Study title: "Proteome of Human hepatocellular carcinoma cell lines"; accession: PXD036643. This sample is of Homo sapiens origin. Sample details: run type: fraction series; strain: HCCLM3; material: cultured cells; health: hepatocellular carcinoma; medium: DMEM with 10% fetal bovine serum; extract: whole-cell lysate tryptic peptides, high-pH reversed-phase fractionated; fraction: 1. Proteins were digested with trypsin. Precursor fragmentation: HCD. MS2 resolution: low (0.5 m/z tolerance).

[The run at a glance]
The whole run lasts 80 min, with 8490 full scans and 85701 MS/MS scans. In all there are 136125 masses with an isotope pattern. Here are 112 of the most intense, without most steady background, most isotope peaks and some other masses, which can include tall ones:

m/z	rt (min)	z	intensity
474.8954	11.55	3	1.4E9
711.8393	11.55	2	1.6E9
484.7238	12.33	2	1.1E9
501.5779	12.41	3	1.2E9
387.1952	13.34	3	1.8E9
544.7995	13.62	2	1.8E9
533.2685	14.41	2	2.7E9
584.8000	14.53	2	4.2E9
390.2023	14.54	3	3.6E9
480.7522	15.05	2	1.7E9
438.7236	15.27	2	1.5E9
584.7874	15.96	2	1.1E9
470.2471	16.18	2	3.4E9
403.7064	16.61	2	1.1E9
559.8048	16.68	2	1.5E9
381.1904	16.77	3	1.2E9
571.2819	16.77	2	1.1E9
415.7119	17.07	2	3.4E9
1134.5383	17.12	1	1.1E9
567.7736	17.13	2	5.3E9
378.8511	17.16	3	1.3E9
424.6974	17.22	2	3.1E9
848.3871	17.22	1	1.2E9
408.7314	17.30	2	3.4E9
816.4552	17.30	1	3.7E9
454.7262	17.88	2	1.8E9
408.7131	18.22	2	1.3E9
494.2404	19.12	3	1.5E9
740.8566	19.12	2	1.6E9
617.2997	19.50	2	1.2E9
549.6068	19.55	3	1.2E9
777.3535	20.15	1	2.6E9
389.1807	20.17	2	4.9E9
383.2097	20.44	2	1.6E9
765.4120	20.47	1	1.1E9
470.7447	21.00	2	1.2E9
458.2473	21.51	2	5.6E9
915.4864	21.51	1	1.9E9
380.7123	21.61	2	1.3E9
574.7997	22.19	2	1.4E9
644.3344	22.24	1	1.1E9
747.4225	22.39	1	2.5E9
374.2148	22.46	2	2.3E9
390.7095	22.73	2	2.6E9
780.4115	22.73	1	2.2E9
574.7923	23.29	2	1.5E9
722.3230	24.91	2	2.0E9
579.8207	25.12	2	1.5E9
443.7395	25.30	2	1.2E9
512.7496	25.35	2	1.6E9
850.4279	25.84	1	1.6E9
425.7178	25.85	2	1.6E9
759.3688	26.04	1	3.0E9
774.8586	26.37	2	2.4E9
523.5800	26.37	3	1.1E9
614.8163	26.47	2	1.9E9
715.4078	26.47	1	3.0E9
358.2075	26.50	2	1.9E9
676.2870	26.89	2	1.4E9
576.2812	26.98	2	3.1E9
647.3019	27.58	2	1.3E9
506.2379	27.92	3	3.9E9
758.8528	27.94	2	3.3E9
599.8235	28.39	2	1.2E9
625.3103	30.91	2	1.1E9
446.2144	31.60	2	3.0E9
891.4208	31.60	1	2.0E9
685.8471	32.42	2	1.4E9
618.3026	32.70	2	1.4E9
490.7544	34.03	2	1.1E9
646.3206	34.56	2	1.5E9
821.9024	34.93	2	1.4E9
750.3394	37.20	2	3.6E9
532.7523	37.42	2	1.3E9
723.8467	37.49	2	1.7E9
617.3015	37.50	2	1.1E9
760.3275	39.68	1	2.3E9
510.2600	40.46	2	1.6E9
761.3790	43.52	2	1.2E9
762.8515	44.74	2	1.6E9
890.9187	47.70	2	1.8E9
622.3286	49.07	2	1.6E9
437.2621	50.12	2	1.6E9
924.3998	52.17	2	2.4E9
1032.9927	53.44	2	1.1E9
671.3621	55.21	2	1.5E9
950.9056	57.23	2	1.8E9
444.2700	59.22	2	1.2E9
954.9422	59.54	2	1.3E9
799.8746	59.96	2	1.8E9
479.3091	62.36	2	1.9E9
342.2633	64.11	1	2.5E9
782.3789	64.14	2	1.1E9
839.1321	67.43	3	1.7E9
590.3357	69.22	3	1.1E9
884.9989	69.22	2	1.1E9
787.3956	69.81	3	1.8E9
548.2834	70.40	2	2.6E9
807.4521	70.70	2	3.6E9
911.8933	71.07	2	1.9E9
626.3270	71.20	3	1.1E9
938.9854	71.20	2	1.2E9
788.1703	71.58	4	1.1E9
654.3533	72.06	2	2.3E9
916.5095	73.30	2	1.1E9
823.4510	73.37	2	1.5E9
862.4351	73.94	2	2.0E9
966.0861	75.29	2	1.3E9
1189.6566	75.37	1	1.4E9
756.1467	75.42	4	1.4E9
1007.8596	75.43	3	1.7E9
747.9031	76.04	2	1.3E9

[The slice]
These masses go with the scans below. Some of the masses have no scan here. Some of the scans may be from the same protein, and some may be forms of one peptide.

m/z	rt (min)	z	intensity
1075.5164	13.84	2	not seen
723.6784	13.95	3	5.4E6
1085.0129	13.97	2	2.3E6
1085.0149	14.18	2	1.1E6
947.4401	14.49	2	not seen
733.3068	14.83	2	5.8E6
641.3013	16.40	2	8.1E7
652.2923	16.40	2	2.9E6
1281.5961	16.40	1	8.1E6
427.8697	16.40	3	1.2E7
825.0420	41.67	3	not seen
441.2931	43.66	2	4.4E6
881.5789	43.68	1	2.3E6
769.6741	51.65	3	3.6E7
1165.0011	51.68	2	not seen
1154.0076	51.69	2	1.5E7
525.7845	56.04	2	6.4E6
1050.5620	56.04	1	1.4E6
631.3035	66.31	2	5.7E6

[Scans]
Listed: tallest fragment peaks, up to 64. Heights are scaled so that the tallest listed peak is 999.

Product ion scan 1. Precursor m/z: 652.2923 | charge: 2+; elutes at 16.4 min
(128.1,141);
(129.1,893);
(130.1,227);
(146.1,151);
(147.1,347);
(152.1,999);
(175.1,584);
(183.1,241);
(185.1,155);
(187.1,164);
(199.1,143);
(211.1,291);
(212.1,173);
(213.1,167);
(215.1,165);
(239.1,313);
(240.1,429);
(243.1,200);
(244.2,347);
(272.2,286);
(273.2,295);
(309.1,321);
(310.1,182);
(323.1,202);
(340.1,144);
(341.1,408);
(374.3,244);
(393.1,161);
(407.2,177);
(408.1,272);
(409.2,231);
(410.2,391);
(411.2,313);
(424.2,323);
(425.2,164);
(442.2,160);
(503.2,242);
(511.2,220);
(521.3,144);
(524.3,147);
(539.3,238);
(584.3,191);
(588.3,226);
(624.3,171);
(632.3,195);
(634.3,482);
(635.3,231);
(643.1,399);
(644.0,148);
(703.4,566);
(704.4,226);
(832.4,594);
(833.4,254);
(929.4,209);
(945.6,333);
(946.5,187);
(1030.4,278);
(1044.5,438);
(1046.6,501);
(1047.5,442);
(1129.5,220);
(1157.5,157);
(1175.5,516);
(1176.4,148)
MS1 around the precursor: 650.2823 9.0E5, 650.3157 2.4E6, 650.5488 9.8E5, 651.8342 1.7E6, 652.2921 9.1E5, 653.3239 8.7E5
Possible sequences: {"KMDETDASSAVK with a sodium ion in place of a proton (+21.982 Da); the site is not settled": 0.40, "something else": 0.60}
Source protein: TAR DNA-binding protein 43 (TARDBP, Q13148), if the peptide is right
Assignments:
129.1 y1-H2O
147.1 y1
243.1 b2-NH3
588.3 b5-NH3 or y11^2
643.1 prec-H2O^2
929.4 y9
1044.5 y10
1157.5 b11
1175.5 y11
1176.4 y11 13C

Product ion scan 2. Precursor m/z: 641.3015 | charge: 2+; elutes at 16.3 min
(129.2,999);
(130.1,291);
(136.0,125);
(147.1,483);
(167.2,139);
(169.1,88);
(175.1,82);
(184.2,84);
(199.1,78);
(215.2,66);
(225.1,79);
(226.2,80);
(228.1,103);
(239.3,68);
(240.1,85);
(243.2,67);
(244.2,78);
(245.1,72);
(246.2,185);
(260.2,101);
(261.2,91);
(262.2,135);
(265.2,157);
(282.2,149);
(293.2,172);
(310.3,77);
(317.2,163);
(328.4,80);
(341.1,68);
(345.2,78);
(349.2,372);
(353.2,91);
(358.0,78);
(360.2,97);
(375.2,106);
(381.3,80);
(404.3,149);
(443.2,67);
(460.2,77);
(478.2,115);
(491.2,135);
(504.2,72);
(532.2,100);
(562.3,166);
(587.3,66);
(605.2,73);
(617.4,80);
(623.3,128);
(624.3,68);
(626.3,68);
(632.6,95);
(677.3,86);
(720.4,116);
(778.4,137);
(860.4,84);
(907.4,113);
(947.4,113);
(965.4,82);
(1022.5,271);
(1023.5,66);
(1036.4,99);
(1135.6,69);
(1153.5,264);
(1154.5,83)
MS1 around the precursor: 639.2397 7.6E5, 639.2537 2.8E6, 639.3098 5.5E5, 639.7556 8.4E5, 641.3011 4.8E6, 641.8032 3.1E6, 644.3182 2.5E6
Possible sequences: {"KMDETDASSAVK": 0.99}
Source protein: TAR DNA-binding protein 43 (TARDBP, Q13148)
Assignments:
129.2 y1-H2O
147.1 y1
228.1 y2-H2O
243.2 b2-NH3
246.2 y2
260.2 b2
317.2 y3
358.0 b3-NH3
375.2 b3
404.3 y4
491.2 y5
504.2 b4
562.3 y6
587.3 b5-H2O
605.2 b5
632.6 prec-H2O^2
677.3 y7
720.4 b6
778.4 y8
860.4 b8-H2O
907.4 y9
947.4 b9-H2O
965.4 b9
1022.5 y10
1023.5 y10 13C
1036.4 b10
1153.5 y11
1154.5 y11 13C

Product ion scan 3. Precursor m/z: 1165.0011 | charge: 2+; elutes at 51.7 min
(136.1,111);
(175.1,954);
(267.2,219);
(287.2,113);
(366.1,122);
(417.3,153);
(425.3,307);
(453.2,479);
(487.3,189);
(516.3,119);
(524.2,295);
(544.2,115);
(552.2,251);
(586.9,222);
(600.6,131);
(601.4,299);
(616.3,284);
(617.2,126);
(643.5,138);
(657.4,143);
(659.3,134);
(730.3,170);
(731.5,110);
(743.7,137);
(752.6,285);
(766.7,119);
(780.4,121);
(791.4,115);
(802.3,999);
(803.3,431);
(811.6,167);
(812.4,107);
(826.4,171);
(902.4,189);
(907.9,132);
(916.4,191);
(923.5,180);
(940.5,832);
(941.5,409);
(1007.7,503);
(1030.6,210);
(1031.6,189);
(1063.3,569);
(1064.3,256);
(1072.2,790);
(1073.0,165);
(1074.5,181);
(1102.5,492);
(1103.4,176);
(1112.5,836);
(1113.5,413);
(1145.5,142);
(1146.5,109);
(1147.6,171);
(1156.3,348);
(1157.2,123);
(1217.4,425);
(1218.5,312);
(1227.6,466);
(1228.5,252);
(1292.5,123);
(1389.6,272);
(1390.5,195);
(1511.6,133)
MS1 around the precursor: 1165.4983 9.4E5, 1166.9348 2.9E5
Possible sequences: {"ADEHVIDQGDDGDNFYVIER with a sodium ion in place of a proton (+21.982 Da); the site is not settled": 0.90}
Source protein: cAMP-dependent protein kinase type II-alpha regulatory subunit (PRKAR2A, P13861)
Assignments:
136.1 immonium Y
175.1 y1
287.2 y2-NH3
417.3 y3
453.2 b4
516.3 y4
524.2 a5
552.2 b5
802.3 b7
803.3 b7 13C
826.4 y6
902.4 a8
923.5 y7-NH3
940.5 y7
941.5 y7 13C
1007.7 y17^2
1072.2 y18^2
1074.5 a10
1102.5 b10
1103.4 b10 13C
1112.5 y9
1113.5 y9 13C
1156.3 prec-H2O^2
1217.4 b11
1218.5 b11 13C
1227.6 y10
1228.5 y10 13C
1389.6 b13
1390.5 b13 13C

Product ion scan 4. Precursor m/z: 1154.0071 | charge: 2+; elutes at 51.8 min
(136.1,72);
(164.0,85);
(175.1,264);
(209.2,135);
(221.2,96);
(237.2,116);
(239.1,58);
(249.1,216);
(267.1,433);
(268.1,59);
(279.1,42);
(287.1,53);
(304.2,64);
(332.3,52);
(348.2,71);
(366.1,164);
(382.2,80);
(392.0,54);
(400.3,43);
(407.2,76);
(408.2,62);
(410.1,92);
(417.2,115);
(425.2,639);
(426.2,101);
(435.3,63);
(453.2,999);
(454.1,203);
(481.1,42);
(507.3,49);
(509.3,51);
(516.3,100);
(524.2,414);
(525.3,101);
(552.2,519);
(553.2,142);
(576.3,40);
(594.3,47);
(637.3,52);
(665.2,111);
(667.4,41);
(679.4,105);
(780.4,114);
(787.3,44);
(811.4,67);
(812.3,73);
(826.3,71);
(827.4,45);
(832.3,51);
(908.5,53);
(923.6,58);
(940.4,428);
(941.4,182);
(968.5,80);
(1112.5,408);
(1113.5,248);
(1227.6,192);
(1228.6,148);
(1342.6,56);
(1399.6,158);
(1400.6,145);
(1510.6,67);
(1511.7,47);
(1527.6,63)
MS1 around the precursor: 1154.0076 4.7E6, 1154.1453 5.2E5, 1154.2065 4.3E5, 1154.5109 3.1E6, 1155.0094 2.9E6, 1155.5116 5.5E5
Relative to scan 3, the neutral mass is about 21.99 Da lighter. The peaks in common include scan 3's b5, y1, y3, y4, y6, y7, y9 and y10. Moved by the same mass: scan 3's b7 to 780.4.
Possible sequences: {"ADEHVIDQGDDGDNFYVIER": 0.99}
Source protein: cAMP-dependent protein kinase type II-alpha regulatory subunit (PRKAR2A, P13861)
Assignments:
136.1 immonium Y
175.1 y1
287.1 y2-NH3
304.2 y2
400.3 y3-NH3
417.2 y3
425.2 a4
435.3 b4-H2O
453.2 b4
454.1 b4 13C
516.3 y4
524.2 a5
552.2 b5
553.2 b5 13C
637.3 a6
665.2 b6
679.4 y5
780.4 b7
826.3 y6
827.4 y6 13C
908.5 b8
923.6 y7-NH3
940.4 y7
941.4 y7 13C
1112.5 y9
1113.5 y9 13C
1227.6 y10
1228.6 y10 13C
1342.6 y11
1399.6 y12
1400.6 y12 13C
1510.6 y13-NH3
1511.7 y13-NH3 13C
1527.6 y13

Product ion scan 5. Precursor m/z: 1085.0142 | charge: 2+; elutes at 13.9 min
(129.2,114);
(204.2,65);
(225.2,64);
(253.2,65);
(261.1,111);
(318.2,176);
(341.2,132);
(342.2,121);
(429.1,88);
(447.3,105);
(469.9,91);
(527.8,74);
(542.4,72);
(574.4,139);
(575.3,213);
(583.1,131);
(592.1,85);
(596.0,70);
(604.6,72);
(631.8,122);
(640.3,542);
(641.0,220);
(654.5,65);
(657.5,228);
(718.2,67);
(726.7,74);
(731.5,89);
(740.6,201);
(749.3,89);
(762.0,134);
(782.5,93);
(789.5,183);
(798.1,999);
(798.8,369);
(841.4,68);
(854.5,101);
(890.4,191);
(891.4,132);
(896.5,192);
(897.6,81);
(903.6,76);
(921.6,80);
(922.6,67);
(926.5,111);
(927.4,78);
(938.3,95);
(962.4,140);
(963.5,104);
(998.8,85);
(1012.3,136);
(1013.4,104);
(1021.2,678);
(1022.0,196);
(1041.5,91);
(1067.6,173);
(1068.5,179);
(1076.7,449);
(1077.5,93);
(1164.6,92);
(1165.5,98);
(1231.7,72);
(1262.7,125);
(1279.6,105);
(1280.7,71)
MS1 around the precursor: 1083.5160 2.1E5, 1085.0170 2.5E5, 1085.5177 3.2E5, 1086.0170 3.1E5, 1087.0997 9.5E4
Possible sequences: {"RLQQQQRPEDAEDGAEGGGK": 0.99}
Source protein: RNA cytosine C(5)-methyltransferase NSUN2 (NSUN2, Q08J23)
Assignments:
129.2 a1 or y1-H2O
204.2 y2
253.2 b2-NH3
261.1 y3
318.2 y4
447.3 y5
575.3 y7
640.3 b10^2
654.5 b5
740.6 b12^2
782.5 b6
798.1 b13^2
890.4 y10
891.4 y10 13C
921.6 b7-NH3
926.5 b16^2
938.3 b7
1164.6 b9
1231.7 y13
1262.7 b10-NH3
1279.6 b10
1280.7 b10 13C

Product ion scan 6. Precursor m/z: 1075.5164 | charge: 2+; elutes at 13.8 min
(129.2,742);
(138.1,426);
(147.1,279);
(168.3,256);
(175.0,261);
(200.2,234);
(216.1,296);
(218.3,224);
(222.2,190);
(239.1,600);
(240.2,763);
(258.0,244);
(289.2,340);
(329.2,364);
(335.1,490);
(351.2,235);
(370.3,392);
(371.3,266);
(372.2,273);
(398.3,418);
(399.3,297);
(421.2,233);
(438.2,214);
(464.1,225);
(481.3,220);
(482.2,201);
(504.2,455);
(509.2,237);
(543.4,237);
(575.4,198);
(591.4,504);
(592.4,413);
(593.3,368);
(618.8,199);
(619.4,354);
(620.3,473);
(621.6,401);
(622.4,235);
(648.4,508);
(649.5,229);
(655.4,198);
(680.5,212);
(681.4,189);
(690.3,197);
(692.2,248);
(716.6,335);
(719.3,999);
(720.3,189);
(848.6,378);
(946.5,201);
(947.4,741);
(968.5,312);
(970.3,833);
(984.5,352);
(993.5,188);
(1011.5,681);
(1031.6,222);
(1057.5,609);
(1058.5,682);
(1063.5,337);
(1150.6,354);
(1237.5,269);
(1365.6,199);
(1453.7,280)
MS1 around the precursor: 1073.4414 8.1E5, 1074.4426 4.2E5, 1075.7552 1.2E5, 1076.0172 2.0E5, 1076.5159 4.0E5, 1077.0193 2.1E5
Possible sequences: {"QKLEQASGASSSQEAGSSQAAK": 0.99}
Source protein: tRNA-splicing endonuclease subunit Sen34 (TSEN34, Q9BSV6)
Assignments:
129.2 y1-H2O
147.1 y1
200.2 y2-H2O
218.3 y2
239.1 b2-H2O
240.2 b2-NH3
289.2 y3
370.3 b3
481.3 b4-H2O
504.2 y5
591.4 y6
619.4 y13^2
648.4 y7
649.5 y7 13C
680.5 b6-H2O
716.6 b14^2
848.6 y9
947.4 y20^2
1011.5 y21^2
1063.5 y11
1150.6 y12
1365.6 y15

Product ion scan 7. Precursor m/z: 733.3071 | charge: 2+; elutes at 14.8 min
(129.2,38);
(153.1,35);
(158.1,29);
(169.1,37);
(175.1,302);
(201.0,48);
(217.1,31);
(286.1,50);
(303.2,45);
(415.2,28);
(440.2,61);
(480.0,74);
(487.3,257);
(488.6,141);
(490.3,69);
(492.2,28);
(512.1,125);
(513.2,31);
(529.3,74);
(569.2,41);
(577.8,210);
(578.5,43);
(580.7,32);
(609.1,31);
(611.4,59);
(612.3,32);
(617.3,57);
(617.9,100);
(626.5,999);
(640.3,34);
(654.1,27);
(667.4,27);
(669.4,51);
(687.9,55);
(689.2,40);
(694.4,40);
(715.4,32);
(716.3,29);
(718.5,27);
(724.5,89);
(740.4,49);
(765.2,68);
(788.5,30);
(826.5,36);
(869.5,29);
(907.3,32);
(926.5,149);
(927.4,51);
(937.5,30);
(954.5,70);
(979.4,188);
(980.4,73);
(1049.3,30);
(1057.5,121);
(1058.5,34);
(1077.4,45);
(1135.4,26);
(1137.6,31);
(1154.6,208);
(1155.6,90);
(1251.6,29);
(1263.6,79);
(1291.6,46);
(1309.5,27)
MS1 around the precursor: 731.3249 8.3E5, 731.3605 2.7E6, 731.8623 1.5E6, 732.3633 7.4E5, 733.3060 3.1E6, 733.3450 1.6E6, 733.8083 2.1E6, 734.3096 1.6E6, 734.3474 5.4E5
Possible sequences: {"VDC[+57.0215]DQHSDIAQR with a sodium ion in place of a proton (+21.982 Da); the site is not settled": 0.90}
Source protein: Endoplasmic reticulum resident protein 44 (ERP44, Q9BS26)
Assignments:
158.1 y1-NH3
175.1 y1
286.1 y2-NH3
303.2 y2
487.3 y4
512.1 b4
513.2 b4 13C
626.5 y10^2
640.3 b5
724.5 prec-H2O^2
826.5 y7
937.5 y8-NH3
954.5 y8
979.4 b8
980.4 b8 13C
1135.4 a10
1251.6 y10
1291.6 b11

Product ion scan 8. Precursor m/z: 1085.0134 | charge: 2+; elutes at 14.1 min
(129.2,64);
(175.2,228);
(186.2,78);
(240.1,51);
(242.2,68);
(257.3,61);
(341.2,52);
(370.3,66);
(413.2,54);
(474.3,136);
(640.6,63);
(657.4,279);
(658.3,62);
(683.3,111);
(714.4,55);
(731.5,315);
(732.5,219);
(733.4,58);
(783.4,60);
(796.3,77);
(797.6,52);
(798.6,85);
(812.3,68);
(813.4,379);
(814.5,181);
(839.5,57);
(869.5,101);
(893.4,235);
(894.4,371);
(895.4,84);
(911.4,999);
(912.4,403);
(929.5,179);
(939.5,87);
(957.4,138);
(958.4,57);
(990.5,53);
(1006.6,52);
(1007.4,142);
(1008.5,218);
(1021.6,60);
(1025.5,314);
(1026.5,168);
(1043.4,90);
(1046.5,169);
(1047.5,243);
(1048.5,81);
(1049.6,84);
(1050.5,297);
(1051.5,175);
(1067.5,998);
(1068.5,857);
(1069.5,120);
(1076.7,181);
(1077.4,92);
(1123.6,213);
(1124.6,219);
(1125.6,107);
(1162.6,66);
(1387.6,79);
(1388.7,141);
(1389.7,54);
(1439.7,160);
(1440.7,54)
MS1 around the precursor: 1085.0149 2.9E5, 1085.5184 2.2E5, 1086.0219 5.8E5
Possible sequences: {"LQQQQRPEDAEDGAEGGGKR": 0.90}
Source protein: RNA cytosine C(5)-methyltransferase NSUN2 (NSUN2, Q08J23)
Assignments:
175.2 y1
242.2 b2
370.3 b3
474.3 y5
657.4 y7-NH3
658.3 y7-NH3 13C
714.4 y8-NH3
731.5 y8
957.4 y10-H2O
990.5 b8-H2O
1008.5 b8
1046.5 y11
1123.6 b9
1387.6 y14

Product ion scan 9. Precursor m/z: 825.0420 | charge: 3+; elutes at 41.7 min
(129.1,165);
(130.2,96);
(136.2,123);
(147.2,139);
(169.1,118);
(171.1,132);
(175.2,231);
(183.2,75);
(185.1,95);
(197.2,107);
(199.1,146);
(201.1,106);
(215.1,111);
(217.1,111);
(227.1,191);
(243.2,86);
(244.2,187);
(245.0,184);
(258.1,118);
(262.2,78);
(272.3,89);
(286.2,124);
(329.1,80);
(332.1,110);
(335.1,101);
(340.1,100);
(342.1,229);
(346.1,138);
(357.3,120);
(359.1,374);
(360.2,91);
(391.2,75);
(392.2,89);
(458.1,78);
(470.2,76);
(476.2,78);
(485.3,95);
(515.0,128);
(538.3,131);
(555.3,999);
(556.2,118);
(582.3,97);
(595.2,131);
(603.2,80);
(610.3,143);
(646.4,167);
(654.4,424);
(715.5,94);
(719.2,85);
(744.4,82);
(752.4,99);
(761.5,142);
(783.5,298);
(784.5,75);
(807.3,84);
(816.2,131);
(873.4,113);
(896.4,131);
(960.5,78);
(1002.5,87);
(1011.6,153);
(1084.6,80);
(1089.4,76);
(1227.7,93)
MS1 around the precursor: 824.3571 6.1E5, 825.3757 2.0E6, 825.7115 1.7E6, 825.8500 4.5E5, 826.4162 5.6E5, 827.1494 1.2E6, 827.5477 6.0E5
Possible sequences: {"VADAKGDSESEEDEDLEVPVPSR": 0.99}
Source protein: cAMP-dependent protein kinase type II-alpha regulatory subunit (PRKAR2A, P13861)
Assignments:
171.1 b2
175.2 y1
243.2 b5^2
244.2 y2-H2O
258.1 a3
262.2 y2
286.2 b3
342.1 y3-NH3
357.3 b4
359.1 y3
360.2 y3 13C
458.1 y4
485.3 b5
538.3 y5-NH3
555.3 y5
556.2 y5 13C
654.4 y6
744.4 b8
783.5 y7
784.5 y7 13C
873.4 b9
896.4 y8
960.5 b10
1011.6 y9
1089.4 b11

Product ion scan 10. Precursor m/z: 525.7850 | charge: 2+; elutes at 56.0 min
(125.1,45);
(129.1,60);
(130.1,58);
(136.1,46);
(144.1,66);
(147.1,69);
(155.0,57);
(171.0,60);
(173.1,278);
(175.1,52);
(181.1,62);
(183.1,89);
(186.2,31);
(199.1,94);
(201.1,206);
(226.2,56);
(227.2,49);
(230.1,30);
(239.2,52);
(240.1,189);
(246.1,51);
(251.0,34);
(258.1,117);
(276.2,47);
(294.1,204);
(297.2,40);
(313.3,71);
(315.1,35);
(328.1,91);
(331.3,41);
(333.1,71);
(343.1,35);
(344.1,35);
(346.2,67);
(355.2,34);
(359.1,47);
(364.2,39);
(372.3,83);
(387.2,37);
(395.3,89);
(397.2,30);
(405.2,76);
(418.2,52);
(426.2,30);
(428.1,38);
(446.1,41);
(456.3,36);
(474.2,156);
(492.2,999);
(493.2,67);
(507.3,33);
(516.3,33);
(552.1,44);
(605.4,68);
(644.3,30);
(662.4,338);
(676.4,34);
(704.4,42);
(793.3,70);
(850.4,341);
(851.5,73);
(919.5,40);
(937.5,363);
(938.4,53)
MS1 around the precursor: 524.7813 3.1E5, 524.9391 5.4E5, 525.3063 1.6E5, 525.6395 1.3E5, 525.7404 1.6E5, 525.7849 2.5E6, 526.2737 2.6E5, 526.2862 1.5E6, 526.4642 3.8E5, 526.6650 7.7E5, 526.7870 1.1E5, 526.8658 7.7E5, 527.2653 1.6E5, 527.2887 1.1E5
Possible sequences: {"LSGMGLPTFK": 0.99}
Source protein: Alkyldihydroxyacetonephosphate synthase, peroxisomal (AGPS, O00116)
Assignments:
129.1 y1-H2O
147.1 y1
173.1 a2
183.1 b2-H2O
201.1 b2
230.1 a3
240.1 b3-H2O
258.1 b3
276.2 y2-H2O
294.1 y2
395.3 y3
397.2 y7^2
428.1 b5-H2O
446.1 b5
474.2 y4-H2O
492.2 y4
493.2 y4 13C
605.4 y5
644.3 y6-H2O
662.4 y6
793.3 y7
850.4 y8
851.5 y8 13C
919.5 y9-H2O
937.5 y9
938.4 y9 13C

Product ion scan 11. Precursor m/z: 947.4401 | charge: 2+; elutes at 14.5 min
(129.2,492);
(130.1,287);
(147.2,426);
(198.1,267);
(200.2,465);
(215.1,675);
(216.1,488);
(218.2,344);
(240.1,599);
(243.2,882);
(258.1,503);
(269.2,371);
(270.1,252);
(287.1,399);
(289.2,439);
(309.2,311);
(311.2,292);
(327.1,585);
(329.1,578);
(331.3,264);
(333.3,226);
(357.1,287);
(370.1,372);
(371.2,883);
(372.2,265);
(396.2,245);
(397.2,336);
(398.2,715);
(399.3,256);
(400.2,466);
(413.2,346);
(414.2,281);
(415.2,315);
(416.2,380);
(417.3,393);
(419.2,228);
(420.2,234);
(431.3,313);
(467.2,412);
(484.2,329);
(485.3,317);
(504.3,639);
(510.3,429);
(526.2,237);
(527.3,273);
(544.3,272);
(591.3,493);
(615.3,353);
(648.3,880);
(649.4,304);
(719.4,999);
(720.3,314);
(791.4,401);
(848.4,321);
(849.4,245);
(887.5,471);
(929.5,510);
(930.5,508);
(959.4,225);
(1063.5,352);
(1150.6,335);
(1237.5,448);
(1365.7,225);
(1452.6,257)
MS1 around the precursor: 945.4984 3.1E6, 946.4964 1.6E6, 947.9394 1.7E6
Compared with scan 6, this peptide measures about 256.15 Da lighter. The peaks in common include scan 6's y3, y5, y6, y7, y9, y11, y12 and y15.
Possible sequences: {"LEQASGASSSQEAGSSQAAK": 0.99}
Source protein: tRNA-splicing endonuclease subunit Sen34 (TSEN34, Q9BSV6)
Assignments:
129.2 y1-H2O
147.2 y1
215.1 a2
218.2 y2
243.2 b2
289.2 y3
371.2 b3
372.2 b3 13C
417.3 y4
504.3 y5
591.3 y6
648.3 y7
649.4 y7 13C
719.4 y8
720.3 y8 13C
848.4 y9
959.4 y10-NH3
1063.5 y11
1150.6 y12
1237.5 y13
1365.7 y15
1452.6 y16

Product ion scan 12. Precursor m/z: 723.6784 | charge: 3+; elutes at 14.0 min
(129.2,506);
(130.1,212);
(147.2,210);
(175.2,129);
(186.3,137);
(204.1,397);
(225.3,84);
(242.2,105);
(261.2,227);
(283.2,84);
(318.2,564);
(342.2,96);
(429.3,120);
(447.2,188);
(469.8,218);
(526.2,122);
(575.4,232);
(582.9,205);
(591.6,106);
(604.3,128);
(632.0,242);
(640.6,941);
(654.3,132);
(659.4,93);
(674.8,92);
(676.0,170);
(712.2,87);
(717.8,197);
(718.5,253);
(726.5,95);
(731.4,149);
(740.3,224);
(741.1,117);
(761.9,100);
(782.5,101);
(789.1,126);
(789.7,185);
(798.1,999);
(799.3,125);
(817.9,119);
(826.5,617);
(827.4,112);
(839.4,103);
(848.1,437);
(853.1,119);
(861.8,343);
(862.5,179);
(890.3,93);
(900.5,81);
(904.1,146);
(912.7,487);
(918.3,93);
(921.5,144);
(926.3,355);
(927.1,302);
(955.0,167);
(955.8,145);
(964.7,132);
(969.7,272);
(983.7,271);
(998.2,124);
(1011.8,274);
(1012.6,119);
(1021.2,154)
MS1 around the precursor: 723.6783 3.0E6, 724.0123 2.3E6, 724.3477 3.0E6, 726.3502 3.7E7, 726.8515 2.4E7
Same neutral mass as scan 5, in a different charge state and at about the same time. Recurring here: scan 5's b13^2, b16^2, y2, y3, y4, y5, y7 and y10.
Possible sequences: {"RLQQQQRPEDAEDGAEGGGK": 0.99}
Source protein: RNA cytosine C(5)-methyltransferase NSUN2 (NSUN2, Q08J23)
Assignments:
129.2 a1 or y1-H2O
147.2 y1
204.1 y2
242.2 a2
261.2 y3
318.2 y4
429.3 y5-H2O
447.2 y5
469.8 b7^2
526.2 b4
575.4 y7
582.9 b9^2
640.6 b10^2
654.3 b5
676.0 b11^2
717.8 prec-H2O^3
731.4 b12-H2O^2
740.3 b12^2
782.5 b6
789.1 b13-H2O^2
798.1 b13^2
826.5 b14^2
853.1 b15-H2O^2
861.8 b15^2
890.3 y10
921.5 b7-NH3
926.3 b16^2
955.0 b17^2
983.7 b18^2

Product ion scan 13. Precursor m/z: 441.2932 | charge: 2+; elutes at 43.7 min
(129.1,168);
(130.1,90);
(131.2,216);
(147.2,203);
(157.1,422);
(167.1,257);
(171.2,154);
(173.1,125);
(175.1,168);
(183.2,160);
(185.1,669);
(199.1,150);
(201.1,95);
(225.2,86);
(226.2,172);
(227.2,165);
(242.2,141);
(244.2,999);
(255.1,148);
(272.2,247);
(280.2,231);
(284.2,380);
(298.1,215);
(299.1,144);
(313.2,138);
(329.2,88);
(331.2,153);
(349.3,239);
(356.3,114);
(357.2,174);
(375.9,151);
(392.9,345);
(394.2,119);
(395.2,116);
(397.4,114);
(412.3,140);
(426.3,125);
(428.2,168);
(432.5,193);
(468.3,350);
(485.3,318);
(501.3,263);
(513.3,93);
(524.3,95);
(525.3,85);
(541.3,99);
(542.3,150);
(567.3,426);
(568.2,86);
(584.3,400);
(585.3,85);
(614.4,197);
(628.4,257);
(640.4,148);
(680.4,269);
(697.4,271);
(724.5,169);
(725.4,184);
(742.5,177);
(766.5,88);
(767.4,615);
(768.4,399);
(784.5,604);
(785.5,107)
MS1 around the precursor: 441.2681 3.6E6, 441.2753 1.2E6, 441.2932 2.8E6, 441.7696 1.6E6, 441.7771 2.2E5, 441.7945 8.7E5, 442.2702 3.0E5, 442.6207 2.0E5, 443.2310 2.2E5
Possible sequences: {"LALPRRR": 0.98}
Source protein: Isoform 2 of Trinucleotide repeat-containing gene 18 protein (TNRC18, O15417-2)
Assignments:
157.1 a2 or y1-H2O
167.1 b2-H2O
175.1 y1
185.1 b2
280.2 b3-H2O
298.1 b3
331.2 y2
349.3 y5^2
432.5 prec-H2O^2
567.3 y4-NH3
568.2 y4-NH3 13C
584.3 y4
585.3 y4 13C
697.4 y5
768.4 y6

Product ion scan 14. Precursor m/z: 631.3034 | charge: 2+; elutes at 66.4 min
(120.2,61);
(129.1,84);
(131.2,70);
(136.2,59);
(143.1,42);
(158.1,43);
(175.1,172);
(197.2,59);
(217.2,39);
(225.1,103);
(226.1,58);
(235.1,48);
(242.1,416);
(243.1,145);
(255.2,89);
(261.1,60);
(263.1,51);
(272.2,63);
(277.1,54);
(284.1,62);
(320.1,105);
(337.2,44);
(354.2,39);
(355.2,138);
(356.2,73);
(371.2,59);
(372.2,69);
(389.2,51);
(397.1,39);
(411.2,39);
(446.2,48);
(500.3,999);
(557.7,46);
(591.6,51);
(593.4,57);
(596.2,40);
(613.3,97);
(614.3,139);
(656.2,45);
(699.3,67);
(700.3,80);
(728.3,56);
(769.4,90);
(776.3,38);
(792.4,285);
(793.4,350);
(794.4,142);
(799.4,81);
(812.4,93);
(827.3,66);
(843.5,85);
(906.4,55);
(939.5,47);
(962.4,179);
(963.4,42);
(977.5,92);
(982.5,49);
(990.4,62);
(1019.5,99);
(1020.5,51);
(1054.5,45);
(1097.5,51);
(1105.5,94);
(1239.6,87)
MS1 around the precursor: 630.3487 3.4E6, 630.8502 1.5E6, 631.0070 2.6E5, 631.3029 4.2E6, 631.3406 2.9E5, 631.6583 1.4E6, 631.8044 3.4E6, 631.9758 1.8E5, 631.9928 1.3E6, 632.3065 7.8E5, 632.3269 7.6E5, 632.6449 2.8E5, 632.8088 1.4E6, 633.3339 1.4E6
Possible sequences: unassigned

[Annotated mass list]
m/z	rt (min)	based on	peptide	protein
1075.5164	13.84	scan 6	QKLEQASGASSSQEAGSSQAAK	TSEN34
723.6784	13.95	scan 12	RLQQQQRPEDAEDGAEGGGK	NSUN2
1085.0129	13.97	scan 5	RLQQQQRPEDAEDGAEGGGK	NSUN2
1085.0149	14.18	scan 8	LQQQQRPEDAEDGAEGGGKR	NSUN2
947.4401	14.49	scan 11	LEQASGASSSQEAGSSQAAK	TSEN34
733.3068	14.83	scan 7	VDC[+57.0215]DQHSDIAQR plus a sodium ion in place of a proton (+21.982 Da), site not determined	ERP44
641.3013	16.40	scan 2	KMDETDASSAVK	TARDBP
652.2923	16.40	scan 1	KMDETDASSAVK plus a sodium ion in place of a proton (+21.982 Da), site not determined (only a guess)	TARDBP, if the peptide is right
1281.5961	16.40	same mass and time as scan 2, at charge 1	KMDETDASSAVK	TARDBP
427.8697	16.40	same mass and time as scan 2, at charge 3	KMDETDASSAVK	TARDBP
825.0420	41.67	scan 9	VADAKGDSESEEDEDLEVPVPSR	PRKAR2A
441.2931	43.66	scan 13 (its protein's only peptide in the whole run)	LALPRRR	TNRC18 (rests on one peptide)
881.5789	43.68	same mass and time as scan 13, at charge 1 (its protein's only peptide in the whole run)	LALPRRR	TNRC18 (rests on one peptide)
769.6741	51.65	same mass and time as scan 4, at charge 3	ADEHVIDQGDDGDNFYVIER	PRKAR2A
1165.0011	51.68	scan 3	ADEHVIDQGDDGDNFYVIER + a sodium ion in place of a proton (+21.982 Da) (site open)	PRKAR2A
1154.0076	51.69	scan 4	ADEHVIDQGDDGDNFYVIER	PRKAR2A
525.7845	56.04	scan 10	LSGMGLPTFK	AGPS
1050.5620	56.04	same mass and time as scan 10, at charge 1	LSGMGLPTFK	AGPS
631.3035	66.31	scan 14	no label	-

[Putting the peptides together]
- Scans 3, 4 and 9: 2 peptides of cAMP-dependent protein kinase type II-alpha regulatory subunit (PRKAR2A, P13861). These scans cover residues 71-93 and 162-181 of its 404 residues.
- Scans 5, 8 and 12: 2 peptides of RNA cytosine C(5)-methyltransferase NSUN2 (NSUN2, Q08J23). These scans cover residues 9-29 of its 767 residues.
- Scans 6 and 11: 2 peptides of tRNA-splicing endonuclease subunit Sen34 (TSEN34, Q9BSV6). These scans cover residues 125-146 of its 310 residues.